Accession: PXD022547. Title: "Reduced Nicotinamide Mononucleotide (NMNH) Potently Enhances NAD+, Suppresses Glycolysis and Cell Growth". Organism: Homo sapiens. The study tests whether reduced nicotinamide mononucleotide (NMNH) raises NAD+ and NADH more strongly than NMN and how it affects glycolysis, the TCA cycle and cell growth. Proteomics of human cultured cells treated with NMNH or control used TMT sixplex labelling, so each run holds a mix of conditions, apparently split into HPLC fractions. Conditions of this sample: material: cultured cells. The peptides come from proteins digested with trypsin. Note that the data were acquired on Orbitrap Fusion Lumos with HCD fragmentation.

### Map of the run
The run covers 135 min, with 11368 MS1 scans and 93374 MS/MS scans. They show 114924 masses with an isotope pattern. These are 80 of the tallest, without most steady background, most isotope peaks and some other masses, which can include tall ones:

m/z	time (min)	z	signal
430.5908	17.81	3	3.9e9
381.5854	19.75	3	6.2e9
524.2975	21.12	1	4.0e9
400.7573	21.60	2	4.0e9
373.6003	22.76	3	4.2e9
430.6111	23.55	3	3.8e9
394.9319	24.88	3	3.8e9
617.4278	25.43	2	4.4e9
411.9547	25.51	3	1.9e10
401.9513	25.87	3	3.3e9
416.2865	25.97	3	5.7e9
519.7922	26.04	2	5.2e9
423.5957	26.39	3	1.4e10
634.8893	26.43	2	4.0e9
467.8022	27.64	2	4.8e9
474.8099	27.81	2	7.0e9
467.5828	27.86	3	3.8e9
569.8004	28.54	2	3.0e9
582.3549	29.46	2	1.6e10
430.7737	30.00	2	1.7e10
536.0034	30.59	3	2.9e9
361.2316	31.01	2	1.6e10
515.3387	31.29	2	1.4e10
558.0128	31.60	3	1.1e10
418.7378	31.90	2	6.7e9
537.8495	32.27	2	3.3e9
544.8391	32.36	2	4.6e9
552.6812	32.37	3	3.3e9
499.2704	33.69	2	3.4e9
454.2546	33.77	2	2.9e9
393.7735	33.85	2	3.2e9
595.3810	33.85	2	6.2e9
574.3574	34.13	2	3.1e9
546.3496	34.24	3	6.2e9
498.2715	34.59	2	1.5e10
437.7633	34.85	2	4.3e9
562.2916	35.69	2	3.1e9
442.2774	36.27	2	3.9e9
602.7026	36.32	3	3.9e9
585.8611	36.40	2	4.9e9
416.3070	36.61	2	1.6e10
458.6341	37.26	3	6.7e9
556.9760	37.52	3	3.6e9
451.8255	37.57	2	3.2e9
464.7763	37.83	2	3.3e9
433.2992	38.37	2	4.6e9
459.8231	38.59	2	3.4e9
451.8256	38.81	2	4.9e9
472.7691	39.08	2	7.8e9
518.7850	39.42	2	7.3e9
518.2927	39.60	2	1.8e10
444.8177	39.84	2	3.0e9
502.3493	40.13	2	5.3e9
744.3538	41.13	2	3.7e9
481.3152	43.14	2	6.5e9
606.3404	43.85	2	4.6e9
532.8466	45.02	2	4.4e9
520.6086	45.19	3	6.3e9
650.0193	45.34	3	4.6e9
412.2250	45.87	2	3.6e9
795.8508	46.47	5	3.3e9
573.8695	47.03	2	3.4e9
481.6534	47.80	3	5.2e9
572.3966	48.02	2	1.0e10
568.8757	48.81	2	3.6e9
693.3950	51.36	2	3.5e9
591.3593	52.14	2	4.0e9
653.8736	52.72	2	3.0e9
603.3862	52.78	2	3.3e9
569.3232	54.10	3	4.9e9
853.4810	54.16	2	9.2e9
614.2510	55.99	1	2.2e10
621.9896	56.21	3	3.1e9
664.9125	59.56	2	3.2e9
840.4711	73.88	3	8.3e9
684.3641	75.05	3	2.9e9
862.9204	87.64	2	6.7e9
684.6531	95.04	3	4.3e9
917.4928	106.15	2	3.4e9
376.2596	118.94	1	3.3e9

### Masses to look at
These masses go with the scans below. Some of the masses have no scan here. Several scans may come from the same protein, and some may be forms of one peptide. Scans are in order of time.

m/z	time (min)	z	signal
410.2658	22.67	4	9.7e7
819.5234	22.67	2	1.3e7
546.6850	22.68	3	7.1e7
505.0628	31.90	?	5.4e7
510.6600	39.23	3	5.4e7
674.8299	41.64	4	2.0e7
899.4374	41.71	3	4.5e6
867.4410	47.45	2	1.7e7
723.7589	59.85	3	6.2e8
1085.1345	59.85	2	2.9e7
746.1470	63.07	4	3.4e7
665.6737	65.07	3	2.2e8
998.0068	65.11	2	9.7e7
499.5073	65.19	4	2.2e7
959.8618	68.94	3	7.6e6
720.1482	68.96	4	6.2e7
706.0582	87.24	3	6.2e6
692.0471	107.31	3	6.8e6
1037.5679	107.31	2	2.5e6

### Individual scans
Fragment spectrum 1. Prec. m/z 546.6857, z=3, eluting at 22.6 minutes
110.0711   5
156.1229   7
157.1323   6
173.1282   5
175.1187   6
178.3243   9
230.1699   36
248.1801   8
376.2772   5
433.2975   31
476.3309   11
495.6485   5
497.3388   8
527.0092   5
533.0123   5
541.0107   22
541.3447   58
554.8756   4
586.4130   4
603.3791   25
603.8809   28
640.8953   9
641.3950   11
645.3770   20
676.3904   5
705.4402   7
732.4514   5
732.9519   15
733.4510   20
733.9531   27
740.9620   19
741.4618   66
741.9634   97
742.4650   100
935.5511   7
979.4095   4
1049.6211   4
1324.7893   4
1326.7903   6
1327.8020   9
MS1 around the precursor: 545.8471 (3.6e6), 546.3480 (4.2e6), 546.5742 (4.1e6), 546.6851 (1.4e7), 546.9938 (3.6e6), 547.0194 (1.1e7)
Peak identities:
  110.0711 imm H
  230.1699 tag ion
  376.2772 y1
  433.2975 y2
  497.3388 b4^2+
  541.0107 p-NH3^3+
  603.3791 b6^2+
  603.8809 b6^2+ M+1
  645.3770 y4
Leading candidate: [TMT6plex]-LK[TMT6plex]HRPDGK[TMT6plex], probability 0.90

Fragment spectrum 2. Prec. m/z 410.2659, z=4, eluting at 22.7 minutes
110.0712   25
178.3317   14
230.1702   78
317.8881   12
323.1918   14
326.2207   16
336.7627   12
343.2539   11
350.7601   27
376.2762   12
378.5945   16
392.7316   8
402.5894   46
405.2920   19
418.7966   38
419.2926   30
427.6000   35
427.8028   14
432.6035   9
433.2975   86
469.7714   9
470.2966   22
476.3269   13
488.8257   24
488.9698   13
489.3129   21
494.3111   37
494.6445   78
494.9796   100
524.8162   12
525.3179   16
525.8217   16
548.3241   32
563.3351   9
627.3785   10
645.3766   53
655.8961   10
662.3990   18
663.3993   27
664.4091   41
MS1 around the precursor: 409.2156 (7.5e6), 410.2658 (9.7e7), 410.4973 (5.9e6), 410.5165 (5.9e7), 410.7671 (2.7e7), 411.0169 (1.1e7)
The same neutral mass as scan 1, at another charge and at about the same time. Recurring here: that scan's y1, y2 and y4.
Peak identities:
  110.0712 imm H
  230.1702 tag ion
  323.1918 y4^2+
  343.2539 b1
  350.7601 b2^2+
  376.2762 y1
  392.7316 y5-NH3^2+
  402.5894 b6^3+
  419.2926 b3^2+
  432.6035 y7^3+
  433.2975 y2
  469.7714 y6^2+
  488.8257 b4-NH3^2+
  548.3241 y3
  645.3766 y4
Leading candidate: [TMT6plex]-LK[TMT6plex]HRPDGK[TMT6plex], probability 0.99

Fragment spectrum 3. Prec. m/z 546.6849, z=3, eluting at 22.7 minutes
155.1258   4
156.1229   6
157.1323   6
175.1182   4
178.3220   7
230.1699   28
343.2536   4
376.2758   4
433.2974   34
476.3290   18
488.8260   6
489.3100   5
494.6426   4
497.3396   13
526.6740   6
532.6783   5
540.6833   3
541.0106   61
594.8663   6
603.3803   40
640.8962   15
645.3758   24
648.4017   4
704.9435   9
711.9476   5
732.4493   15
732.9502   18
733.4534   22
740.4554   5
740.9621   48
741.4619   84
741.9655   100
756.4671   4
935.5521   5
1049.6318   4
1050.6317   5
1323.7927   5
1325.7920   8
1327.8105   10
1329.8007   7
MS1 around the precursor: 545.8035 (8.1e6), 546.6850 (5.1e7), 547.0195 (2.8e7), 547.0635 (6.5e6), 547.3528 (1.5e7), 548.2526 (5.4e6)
The same neutral mass as scan 2, at another charge and at about the same time. The peaks in common include that scan's b1, y1, y2 and y4.
Peak identities:
  230.1699 tag ion
  343.2536 b1
  376.2758 y1
  433.2974 y2
  488.8260 b4-NH3^2+
  497.3396 b4^2+
  540.6833 p-H2O^3+
  541.0106 p-NH3^3+
  594.8663 b6-NH3^2+
  603.3803 b6^2+
  645.3758 y4
  648.4017 y7^2+
Leading candidate: [TMT6plex]-LK[TMT6plex]HRPDGK[TMT6plex], probability 0.99

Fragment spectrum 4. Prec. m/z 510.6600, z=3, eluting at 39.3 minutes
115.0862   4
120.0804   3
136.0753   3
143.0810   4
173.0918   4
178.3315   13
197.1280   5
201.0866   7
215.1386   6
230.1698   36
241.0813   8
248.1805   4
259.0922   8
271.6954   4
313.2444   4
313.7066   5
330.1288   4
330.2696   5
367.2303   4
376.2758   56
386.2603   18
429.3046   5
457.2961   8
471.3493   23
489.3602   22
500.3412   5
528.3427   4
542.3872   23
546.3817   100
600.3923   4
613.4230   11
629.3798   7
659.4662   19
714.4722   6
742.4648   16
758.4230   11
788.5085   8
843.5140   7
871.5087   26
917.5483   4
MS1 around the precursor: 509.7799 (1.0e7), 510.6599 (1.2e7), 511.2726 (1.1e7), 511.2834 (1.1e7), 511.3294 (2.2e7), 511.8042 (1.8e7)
Peak identities:
  115.0862 internal AA-CO
  143.0810 internal AA
  173.0918 internal AE-CO
  201.0866 internal AE
  230.1698 tag ion
  241.0813 internal EE-H2O
  259.0922 internal EE
  271.6954 b3^2+
  330.1288 internal AEE
  376.2758 y1
  429.3046 internal K[TMT6plex]A
  471.3493 b2
  489.3602 y2
  500.3412 internal K[TMT6plex]AA
  542.3872 b3
  546.3817 y3
  613.4230 b4
  629.3798 internal K[TMT6plex]AAE
  659.4662 y4
  714.4722 a5
  742.4648 b5
  788.5085 y5
  843.5140 a6
  871.5087 b6
  917.5483 y6
Leading candidate: LK[TMT6plex]AAEEIGIK[TMT6plex], probability 0.99

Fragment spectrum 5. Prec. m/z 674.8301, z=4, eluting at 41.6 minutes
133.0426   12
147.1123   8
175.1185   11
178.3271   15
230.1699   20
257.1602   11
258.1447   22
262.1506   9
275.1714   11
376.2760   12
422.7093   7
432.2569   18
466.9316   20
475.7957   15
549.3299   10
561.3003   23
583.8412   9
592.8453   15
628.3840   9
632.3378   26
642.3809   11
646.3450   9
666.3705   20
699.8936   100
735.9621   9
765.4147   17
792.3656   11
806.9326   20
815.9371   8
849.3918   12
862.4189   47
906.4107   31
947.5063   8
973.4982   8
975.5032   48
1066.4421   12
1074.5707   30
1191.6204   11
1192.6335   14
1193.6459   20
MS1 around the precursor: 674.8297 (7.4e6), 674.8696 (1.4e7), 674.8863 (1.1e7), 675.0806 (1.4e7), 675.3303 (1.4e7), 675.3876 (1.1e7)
Peak identities:
  133.0426 imm C(cam)
  175.1185 y1
  230.1699 tag ion
  258.1447 internal AVS
  262.1506 y2
  432.2569 y4
  466.9316 b8^3+
  475.7957 b4^2+
  549.3299 b5^2+
  561.3003 y5
  583.8412 b6-H2O^2+
  592.8453 b6^2+
  632.3378 y6
  642.3809 b7^2+
  699.8936 b8^2+
  765.4147 b9^2+
  792.3656 y7
  806.9326 b10-H2O^2+
  815.9371 b10^2+
  849.3918 y8
  906.4107 y9
  1066.4421 y10
Leading candidate: [TMT6plex]-PK[TMT6plex]HEFSVDMTC[Carbamidomethyl]GGC[Carbamidomethyl]AEAVSR, probability 0.99

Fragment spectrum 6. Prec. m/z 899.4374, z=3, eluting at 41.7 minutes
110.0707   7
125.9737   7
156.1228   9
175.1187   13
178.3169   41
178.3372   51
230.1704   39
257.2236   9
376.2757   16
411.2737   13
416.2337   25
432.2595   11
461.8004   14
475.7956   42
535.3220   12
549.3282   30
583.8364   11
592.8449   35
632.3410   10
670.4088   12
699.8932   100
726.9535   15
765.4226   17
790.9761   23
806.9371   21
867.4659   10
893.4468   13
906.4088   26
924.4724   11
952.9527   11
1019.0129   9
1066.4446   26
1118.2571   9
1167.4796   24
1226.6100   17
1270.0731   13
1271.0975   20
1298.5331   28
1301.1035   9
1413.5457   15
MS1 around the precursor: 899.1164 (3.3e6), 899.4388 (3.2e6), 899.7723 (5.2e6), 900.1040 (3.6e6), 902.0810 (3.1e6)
The same neutral mass as scan 5, in a different charge state and at about the same time. Shared peaks include scan 5's b6^2+, b8^2+, b9^2+, y1, y4, y6, y9 and y10.
Peak identities:
  110.0707 imm H
  175.1187 y1
  230.1704 tag ion
  411.2737 b3^2+
  432.2595 y4
  475.7956 b4^2+
  549.3282 b5^2+
  583.8364 b6-H2O^2+
  592.8449 b6^2+
  632.3410 y6
  699.8932 b8^2+
  765.4226 b9^2+
  806.9371 b10-H2O^2+
  893.4468 p-H2O^3+
  906.4088 y9
  924.4724 b12^2+
  1066.4446 y10
  1167.4796 y11
  1298.5331 y12
  1413.5457 y13
Leading candidate: [TMT6plex]-PK[TMT6plex]HEFSVDMTC[Carbamidomethyl]GGC[Carbamidomethyl]AEAVSR, probability 0.99

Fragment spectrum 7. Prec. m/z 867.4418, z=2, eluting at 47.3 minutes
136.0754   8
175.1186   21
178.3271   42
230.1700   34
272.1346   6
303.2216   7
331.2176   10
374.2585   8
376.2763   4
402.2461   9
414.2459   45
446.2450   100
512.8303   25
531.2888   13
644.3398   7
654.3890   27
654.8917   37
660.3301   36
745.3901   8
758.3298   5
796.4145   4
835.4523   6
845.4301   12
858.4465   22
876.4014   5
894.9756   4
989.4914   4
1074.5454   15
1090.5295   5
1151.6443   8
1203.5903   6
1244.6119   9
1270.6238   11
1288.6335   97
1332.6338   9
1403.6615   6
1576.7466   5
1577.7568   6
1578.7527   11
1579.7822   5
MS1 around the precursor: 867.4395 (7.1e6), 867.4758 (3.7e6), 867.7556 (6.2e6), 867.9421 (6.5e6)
Peak identities:
  175.1186 y1
  230.1700 tag ion
  272.1346 y2-NH3
  303.2216 a1
  331.2176 b1
  402.2461 y3
  446.2450 b2
  531.2888 y4
  644.3398 b4
  660.3301 y5
  745.3901 b5
  758.3298 y6-NH3
  876.4014 y7
  989.4914 y8
  1074.5454 b8
  1090.5295 y9
  1203.5903 b9
  1270.6238 y11-H2O
  1288.6335 y11
  1332.6338 b10
  1403.6615 y12
Leading candidate: [TMT6plex]-TDPTTLTDEEINR, probability 0.99

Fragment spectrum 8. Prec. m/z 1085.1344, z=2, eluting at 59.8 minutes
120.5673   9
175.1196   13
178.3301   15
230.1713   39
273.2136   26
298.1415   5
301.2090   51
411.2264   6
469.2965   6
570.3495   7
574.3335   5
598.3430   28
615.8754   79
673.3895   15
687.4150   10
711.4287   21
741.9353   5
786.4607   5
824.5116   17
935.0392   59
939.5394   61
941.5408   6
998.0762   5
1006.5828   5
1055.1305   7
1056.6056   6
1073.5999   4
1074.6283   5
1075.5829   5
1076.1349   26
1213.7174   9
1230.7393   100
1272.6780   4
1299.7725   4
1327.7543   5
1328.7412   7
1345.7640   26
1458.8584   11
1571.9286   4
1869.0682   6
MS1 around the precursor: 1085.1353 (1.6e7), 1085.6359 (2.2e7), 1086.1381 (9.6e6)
Peak identities:
  175.1196 y1
  230.1713 tag ion
  273.2136 a1
  298.1415 internal PAE
  301.2090 b1
  411.2264 internal PAEI
  469.2965 b3
  570.3495 a4
  574.3335 y5
  598.3430 b4
  615.8754 y9^2+
  673.3895 y10^2+
  687.4150 y6
  711.4287 b5
  741.9353 b10^2+
  824.5116 b6
  935.0392 y15^2+
  939.5394 b7
  941.5408 b14^2+
  998.0762 b15^2+
  1076.1349 p-H2O^2+
  1213.7174 y9-NH3
  1230.7393 y9
  1327.7543 y10-H2O
  1328.7412 y10-NH3
  1345.7640 y10
  1458.8584 y11
  1571.9286 y12
  1869.0682 y15
Leading candidate: [TMT6plex]-APAEILN[Deamidated]GK[TMT6plex]EISAQIR, probability 0.99

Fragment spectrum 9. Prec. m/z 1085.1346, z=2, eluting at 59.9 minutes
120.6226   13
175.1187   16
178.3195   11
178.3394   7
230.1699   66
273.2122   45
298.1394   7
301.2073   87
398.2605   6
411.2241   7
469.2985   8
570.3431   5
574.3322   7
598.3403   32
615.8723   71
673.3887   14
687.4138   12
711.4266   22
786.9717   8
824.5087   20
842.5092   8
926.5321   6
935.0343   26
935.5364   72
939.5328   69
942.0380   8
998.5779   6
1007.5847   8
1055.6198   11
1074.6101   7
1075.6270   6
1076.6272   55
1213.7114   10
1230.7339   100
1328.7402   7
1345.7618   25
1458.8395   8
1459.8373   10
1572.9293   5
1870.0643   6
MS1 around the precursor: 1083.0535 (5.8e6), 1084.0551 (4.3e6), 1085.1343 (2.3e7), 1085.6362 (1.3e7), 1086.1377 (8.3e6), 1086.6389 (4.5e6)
Same precursor as scan 8 and at about the same time. Recurring here: scan 8's y5, y6, y9, y9^2+, y10, y10^2+, y11 and y15^2+.
Peak identities:
  175.1187 y1
  230.1699 tag ion
  273.2122 a1
  298.1394 internal PAE
  301.2073 b1
  398.2605 b2
  411.2241 internal PAEI
  469.2985 b3
  570.3431 a4
  574.3322 y5
  598.3403 b4
  615.8723 y9^2+
  673.3887 y10^2+
  687.4138 y6
  711.4266 b5
  824.5087 b6
  926.5321 y15-NH3^2+
  935.0343 y15^2+
  939.5328 b7
  1076.6272 p-NH3^2+
  1213.7114 y9-NH3
  1230.7339 y9
  1328.7402 y10-NH3
  1345.7618 y10
  1458.8395 y11
  1459.8373 y11 M+1
Leading candidate: [TMT6plex]-APAEILN[Deamidated]GK[TMT6plex]EISAQIR, probability 0.99

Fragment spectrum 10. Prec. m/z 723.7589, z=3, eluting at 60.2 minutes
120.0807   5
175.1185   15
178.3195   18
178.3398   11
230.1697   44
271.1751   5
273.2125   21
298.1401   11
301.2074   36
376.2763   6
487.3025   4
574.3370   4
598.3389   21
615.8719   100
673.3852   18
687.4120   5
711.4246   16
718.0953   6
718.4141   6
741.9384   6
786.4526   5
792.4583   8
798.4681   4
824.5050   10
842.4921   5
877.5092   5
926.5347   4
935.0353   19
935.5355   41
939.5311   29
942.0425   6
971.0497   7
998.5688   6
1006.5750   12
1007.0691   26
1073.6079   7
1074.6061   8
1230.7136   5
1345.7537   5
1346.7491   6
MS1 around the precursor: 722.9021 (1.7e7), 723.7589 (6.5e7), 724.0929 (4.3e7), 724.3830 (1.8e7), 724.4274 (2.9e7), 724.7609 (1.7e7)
The same neutral mass as scan 9, at another charge and at about the same time. Recurring here: scan 9's y1, y5, y6, y9, y9^2+, y10, y10^2+ and y15^2+.
Peak identities:
  175.1185 y1
  230.1697 tag ion
  271.1751 y2-NH3
  273.2125 a1
  298.1401 internal PAE
  301.2074 b1
  487.3025 y4
  574.3370 y5
  598.3389 b4
  615.8719 y9^2+
  673.3852 y10^2+
  687.4120 y6
  711.4246 b5
  718.0953 p-NH3^3+
  741.9384 b10^2+
  798.4681 b11^2+
  824.5050 b6
  842.4921 y13-NH3^2+
  877.5092 b13^2+
  926.5347 y15-NH3^2+
  935.0353 y15^2+
  935.5355 y15^2+ M+1
  939.5311 b7
  1230.7136 y9
  1345.7537 y10
  1346.7491 y10 M+1
Leading candidate: [TMT6plex]-APAEILN[Deamidated]GK[TMT6plex]EISAQIR, probability 0.99

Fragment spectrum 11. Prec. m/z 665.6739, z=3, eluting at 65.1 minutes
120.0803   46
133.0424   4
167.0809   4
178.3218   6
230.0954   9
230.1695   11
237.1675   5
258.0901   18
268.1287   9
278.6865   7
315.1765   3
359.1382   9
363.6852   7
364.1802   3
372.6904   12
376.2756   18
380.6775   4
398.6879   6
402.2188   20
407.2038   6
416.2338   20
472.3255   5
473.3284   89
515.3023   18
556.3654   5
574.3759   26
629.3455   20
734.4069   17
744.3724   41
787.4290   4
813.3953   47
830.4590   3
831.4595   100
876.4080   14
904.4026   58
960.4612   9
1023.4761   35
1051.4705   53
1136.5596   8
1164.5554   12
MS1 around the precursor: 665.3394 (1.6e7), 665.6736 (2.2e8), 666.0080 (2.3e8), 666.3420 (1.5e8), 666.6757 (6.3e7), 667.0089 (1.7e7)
Peak identities:
  120.0803 imm F
  133.0424 imm C(cam)
  230.0954 internal PC[Carbamidomethyl]-CO
  230.1695 tag ion
  237.1675 y2^2+
  258.0901 internal PC[Carbamidomethyl]
  278.6865 y3-H2O^2+
  359.1382 internal PC[Carbamidomethyl]T
  376.2756 y1
  402.2188 b2
  416.2338 y5^2+
  473.3284 y2
  515.3023 b3
  556.3654 y3-H2O
  574.3759 y3
  629.3455 b4
  734.4069 y4
  744.3724 b5
  831.4595 y5
  876.4080 a6
  904.4026 b6
  1023.4761 a7
  1051.4705 b7
  1136.5596 a8
  1164.5554 b8
Leading candidate: [TMT6plex]-GDLNDC[Carbamidomethyl]FIPC[Carbamidomethyl]TPK[TMT6plex], probability 0.99

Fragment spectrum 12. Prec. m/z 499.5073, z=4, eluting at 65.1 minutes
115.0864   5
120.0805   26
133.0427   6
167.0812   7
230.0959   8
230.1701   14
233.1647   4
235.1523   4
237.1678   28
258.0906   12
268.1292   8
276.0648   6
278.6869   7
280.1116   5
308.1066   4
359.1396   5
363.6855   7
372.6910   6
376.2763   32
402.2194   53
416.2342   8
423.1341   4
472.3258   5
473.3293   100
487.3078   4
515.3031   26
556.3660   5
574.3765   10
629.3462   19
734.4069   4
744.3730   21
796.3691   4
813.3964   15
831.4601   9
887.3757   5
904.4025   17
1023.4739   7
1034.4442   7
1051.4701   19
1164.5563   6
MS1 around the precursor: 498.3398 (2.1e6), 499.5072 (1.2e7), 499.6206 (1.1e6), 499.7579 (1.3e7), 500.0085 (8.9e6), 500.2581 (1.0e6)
The same neutral mass as scan 11, at another charge and at about the same time. Recurring here: that scan's b8, y1, y2, y2^2+, y3, y4, y5 and y5^2+.
Peak identities:
  120.0805 imm F
  133.0427 imm C(cam)
  230.0959 internal PC[Carbamidomethyl]-CO
  230.1701 tag ion
  237.1678 y2^2+
  258.0906 internal PC[Carbamidomethyl]
  276.0648 internal DC[Carbamidomethyl]
  278.6869 y3-H2O^2+
  280.1116 internal C[Carbamidomethyl]F-CO
  308.1066 internal C[Carbamidomethyl]F
  359.1396 internal PC[Carbamidomethyl]T
  376.2763 y1
  402.2194 b2
  416.2342 y5^2+
  423.1341 internal DC[Carbamidomethyl]F
  473.3293 y2
  487.3078 a3
  515.3031 b3
  556.3660 y3-H2O
  574.3765 y3
  629.3462 b4
  734.4069 y4
  744.3730 b5
  831.4601 y5
  887.3757 b6-NH3
  904.4025 b6
  1023.4739 a7
  1034.4442 b7-NH3
  1051.4701 b7
  1164.5563 b8
Leading candidate: [TMT6plex]-GDLNDC[Carbamidomethyl]FIPC[Carbamidomethyl]TPK[TMT6plex], probability 0.99

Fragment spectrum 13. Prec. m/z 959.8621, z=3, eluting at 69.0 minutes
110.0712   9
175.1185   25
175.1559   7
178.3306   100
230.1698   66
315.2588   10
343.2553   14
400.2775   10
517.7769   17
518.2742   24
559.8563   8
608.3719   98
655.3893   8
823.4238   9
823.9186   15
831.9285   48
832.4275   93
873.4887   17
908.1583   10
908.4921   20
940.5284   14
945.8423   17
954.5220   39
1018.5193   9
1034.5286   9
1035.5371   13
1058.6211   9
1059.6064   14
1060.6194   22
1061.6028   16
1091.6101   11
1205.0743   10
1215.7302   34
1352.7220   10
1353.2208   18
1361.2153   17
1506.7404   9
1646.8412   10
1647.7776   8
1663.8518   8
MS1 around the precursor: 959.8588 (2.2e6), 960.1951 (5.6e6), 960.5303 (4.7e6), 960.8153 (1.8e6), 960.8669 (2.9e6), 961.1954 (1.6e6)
Peak identities:
  175.1185 y1
  230.1698 tag ion
  315.2588 a1
  343.2553 b1
  400.2775 b2
  517.7769 y8^2+
  608.3719 b7^2+
  823.4238 y14-NH3^2+
  823.9186 y14-NH3^2+ M+1
  831.9285 y14^2+
  832.4275 y14^2+ M+1
  1034.5286 y8
  1215.7302 b7
Leading candidate: [TMT6plex]-LGIEK[TMT6plex]TDPTTLTDEEINRFAR, probability 0.90

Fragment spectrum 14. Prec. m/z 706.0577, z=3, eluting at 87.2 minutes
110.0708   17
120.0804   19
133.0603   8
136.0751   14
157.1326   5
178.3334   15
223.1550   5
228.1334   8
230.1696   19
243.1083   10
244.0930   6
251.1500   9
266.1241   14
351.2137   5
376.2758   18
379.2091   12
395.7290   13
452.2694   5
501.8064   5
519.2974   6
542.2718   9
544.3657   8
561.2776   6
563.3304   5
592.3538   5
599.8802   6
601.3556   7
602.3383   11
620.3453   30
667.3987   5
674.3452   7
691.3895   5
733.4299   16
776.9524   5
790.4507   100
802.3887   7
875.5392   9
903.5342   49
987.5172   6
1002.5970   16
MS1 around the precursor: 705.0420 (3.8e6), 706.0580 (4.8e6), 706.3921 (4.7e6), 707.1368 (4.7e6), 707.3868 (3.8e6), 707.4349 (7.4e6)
Peak identities:
  110.0708 imm H
  133.0603 y1
  136.0751 imm Y
  223.1550 internal HL-CO
  228.1334 internal VQ
  230.1696 tag ion
  243.1083 y2-H2O
  244.0930 y2-NH3
  251.1500 internal HL
  266.1241 internal GAH
  379.2091 internal LGAH
  519.2974 b3
  542.2718 internal HLYQ
  592.3538 a4
  602.3383 b4-H2O
  620.3453 b4
  733.4299 b5
  790.4507 b6
  802.3887 y7
  875.5392 a7
  903.5342 b7
  1002.5970 b8
Leading candidate: [TMT6plex]-STTTIGLVQALGAHLYQN, probability 0.90

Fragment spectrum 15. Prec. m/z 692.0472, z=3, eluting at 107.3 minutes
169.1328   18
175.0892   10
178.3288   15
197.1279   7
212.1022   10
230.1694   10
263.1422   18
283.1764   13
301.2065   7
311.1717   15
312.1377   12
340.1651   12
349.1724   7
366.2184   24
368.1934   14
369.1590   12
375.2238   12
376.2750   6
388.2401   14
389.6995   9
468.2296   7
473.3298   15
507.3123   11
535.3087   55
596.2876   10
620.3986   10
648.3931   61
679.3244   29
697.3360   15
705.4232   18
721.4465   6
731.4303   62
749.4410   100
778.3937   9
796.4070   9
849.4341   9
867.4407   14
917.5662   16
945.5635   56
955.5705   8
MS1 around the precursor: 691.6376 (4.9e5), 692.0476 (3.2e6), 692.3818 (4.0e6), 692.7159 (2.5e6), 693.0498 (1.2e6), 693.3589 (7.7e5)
Peak identities:
  169.1328 internal PV-CO
  197.1279 internal PV
  212.1022 internal PGG
  230.1694 tag ion
  263.1422 y2
  301.2065 b1
  311.1717 internal VPGG
  368.1934 internal PGGVG
  388.2401 b2
  507.3123 a3
  535.3087 b3
  620.3986 a4
  648.3931 b4
  721.4465 a5
  731.4303 b5-H2O
  749.4410 b5
  917.5662 a7
  945.5635 b7
Leading candidate: [TMT6plex]-ASFITPVPGGVGPMTVAML, probability 0.90

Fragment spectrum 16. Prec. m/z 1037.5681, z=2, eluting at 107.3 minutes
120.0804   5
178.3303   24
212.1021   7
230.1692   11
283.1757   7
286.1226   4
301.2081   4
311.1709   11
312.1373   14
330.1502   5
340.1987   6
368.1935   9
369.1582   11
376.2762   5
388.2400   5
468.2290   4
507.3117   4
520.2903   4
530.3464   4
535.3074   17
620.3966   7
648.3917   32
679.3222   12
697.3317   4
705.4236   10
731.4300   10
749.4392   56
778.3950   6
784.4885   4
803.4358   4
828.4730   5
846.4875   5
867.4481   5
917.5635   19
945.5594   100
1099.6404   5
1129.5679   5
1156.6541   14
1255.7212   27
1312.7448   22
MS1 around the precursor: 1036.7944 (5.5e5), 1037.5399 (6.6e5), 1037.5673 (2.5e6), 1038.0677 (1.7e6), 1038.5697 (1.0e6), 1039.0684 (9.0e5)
The same neutral mass as scan 15, at another charge and at about the same time. Recurring here: that scan's b1, b2, b3, b4, b5 and b7.
Peak identities:
  120.0804 imm F
  212.1021 internal PGG
  230.1692 tag ion
  286.1226 internal GPM
  301.2081 b1
  311.1709 internal VPGG
  312.1373 internal PMT-H2O
  330.1502 internal PMT
  368.1935 internal PGGVG
  388.2400 b2
  507.3117 a3
  535.3074 b3
  620.3966 a4
  648.3917 b4
  731.4300 b5-H2O
  749.4392 b5
  828.4730 b6-H2O
  846.4875 b6
  917.5635 a7
  945.5594 b7
  1099.6404 b9
  1129.5679 y12
  1156.6541 b10
  1255.7212 b11
  1312.7448 b12
Leading candidate: [TMT6plex]-ASFITPVPGGVGPMTVAML, probability 0.99

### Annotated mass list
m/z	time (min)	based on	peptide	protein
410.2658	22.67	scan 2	[TMT6plex]-LK[TMT6plex]HRPDGK[TMT6plex]	MTHFD1
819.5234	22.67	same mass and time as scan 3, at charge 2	[TMT6plex]-LK[TMT6plex]HRPDGK[TMT6plex]	MTHFD1
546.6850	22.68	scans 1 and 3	[TMT6plex]-LK[TMT6plex]HRPDGK[TMT6plex]	MTHFD1
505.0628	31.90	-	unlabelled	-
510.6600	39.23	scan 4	LK[TMT6plex]AAEEIGIK[TMT6plex]	MTHFD1
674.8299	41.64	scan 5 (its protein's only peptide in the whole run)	[TMT6plex]-PK[TMT6plex]HEFSVDMTC[Carbamidomethyl]GGC[Carbamidomethyl]AEAVSR	ATOX1 (rests on one peptide)
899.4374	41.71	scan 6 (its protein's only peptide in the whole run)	[TMT6plex]-PK[TMT6plex]HEFSVDMTC[Carbamidomethyl]GGC[Carbamidomethyl]AEAVSR	ATOX1 (rests on one peptide)
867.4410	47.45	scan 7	[TMT6plex]-TDPTTLTDEEINR	MTHFD1
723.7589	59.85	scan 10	[TMT6plex]-APAEILN[Deamidated]GK[TMT6plex]EISAQIR	MTHFD1
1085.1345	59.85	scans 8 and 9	[TMT6plex]-APAEILN[Deamidated]GK[TMT6plex]EISAQIR	MTHFD1
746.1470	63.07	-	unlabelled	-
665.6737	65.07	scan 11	[TMT6plex]-GDLNDC[Carbamidomethyl]FIPC[Carbamidomethyl]TPK[TMT6plex]	MTHFD1
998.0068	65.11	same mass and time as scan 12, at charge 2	[TMT6plex]-GDLNDC[Carbamidomethyl]FIPC[Carbamidomethyl]TPK[TMT6plex]	MTHFD1
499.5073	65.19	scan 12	[TMT6plex]-GDLNDC[Carbamidomethyl]FIPC[Carbamidomethyl]TPK[TMT6plex]	MTHFD1
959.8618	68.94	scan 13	[TMT6plex]-LGIEK[TMT6plex]TDPTTLTDEEINRFAR	MTHFD1
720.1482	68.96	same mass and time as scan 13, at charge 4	[TMT6plex]-LGIEK[TMT6plex]TDPTTLTDEEINRFAR	MTHFD1
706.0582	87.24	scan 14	[TMT6plex]-STTTIGLVQALGAHLYQN	MTHFD1
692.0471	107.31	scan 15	[TMT6plex]-ASFITPVPGGVGPMTVAML	MTHFD1
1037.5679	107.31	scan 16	[TMT6plex]-ASFITPVPGGVGPMTVAML	MTHFD1

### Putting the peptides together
- Scans 1, 2, 3, 4, 7, 8, 9, 10, 11, 12, 13, 14, 15 and 16: 8 peptides of C-1-tetrahydrofolate synthase, cytoplasmic (MTHFD1, P11586). These scans cover residues 2-17, 57-66, 138-150, 265-283, 363-370, 387-404 and 500-520 of its 935 residues.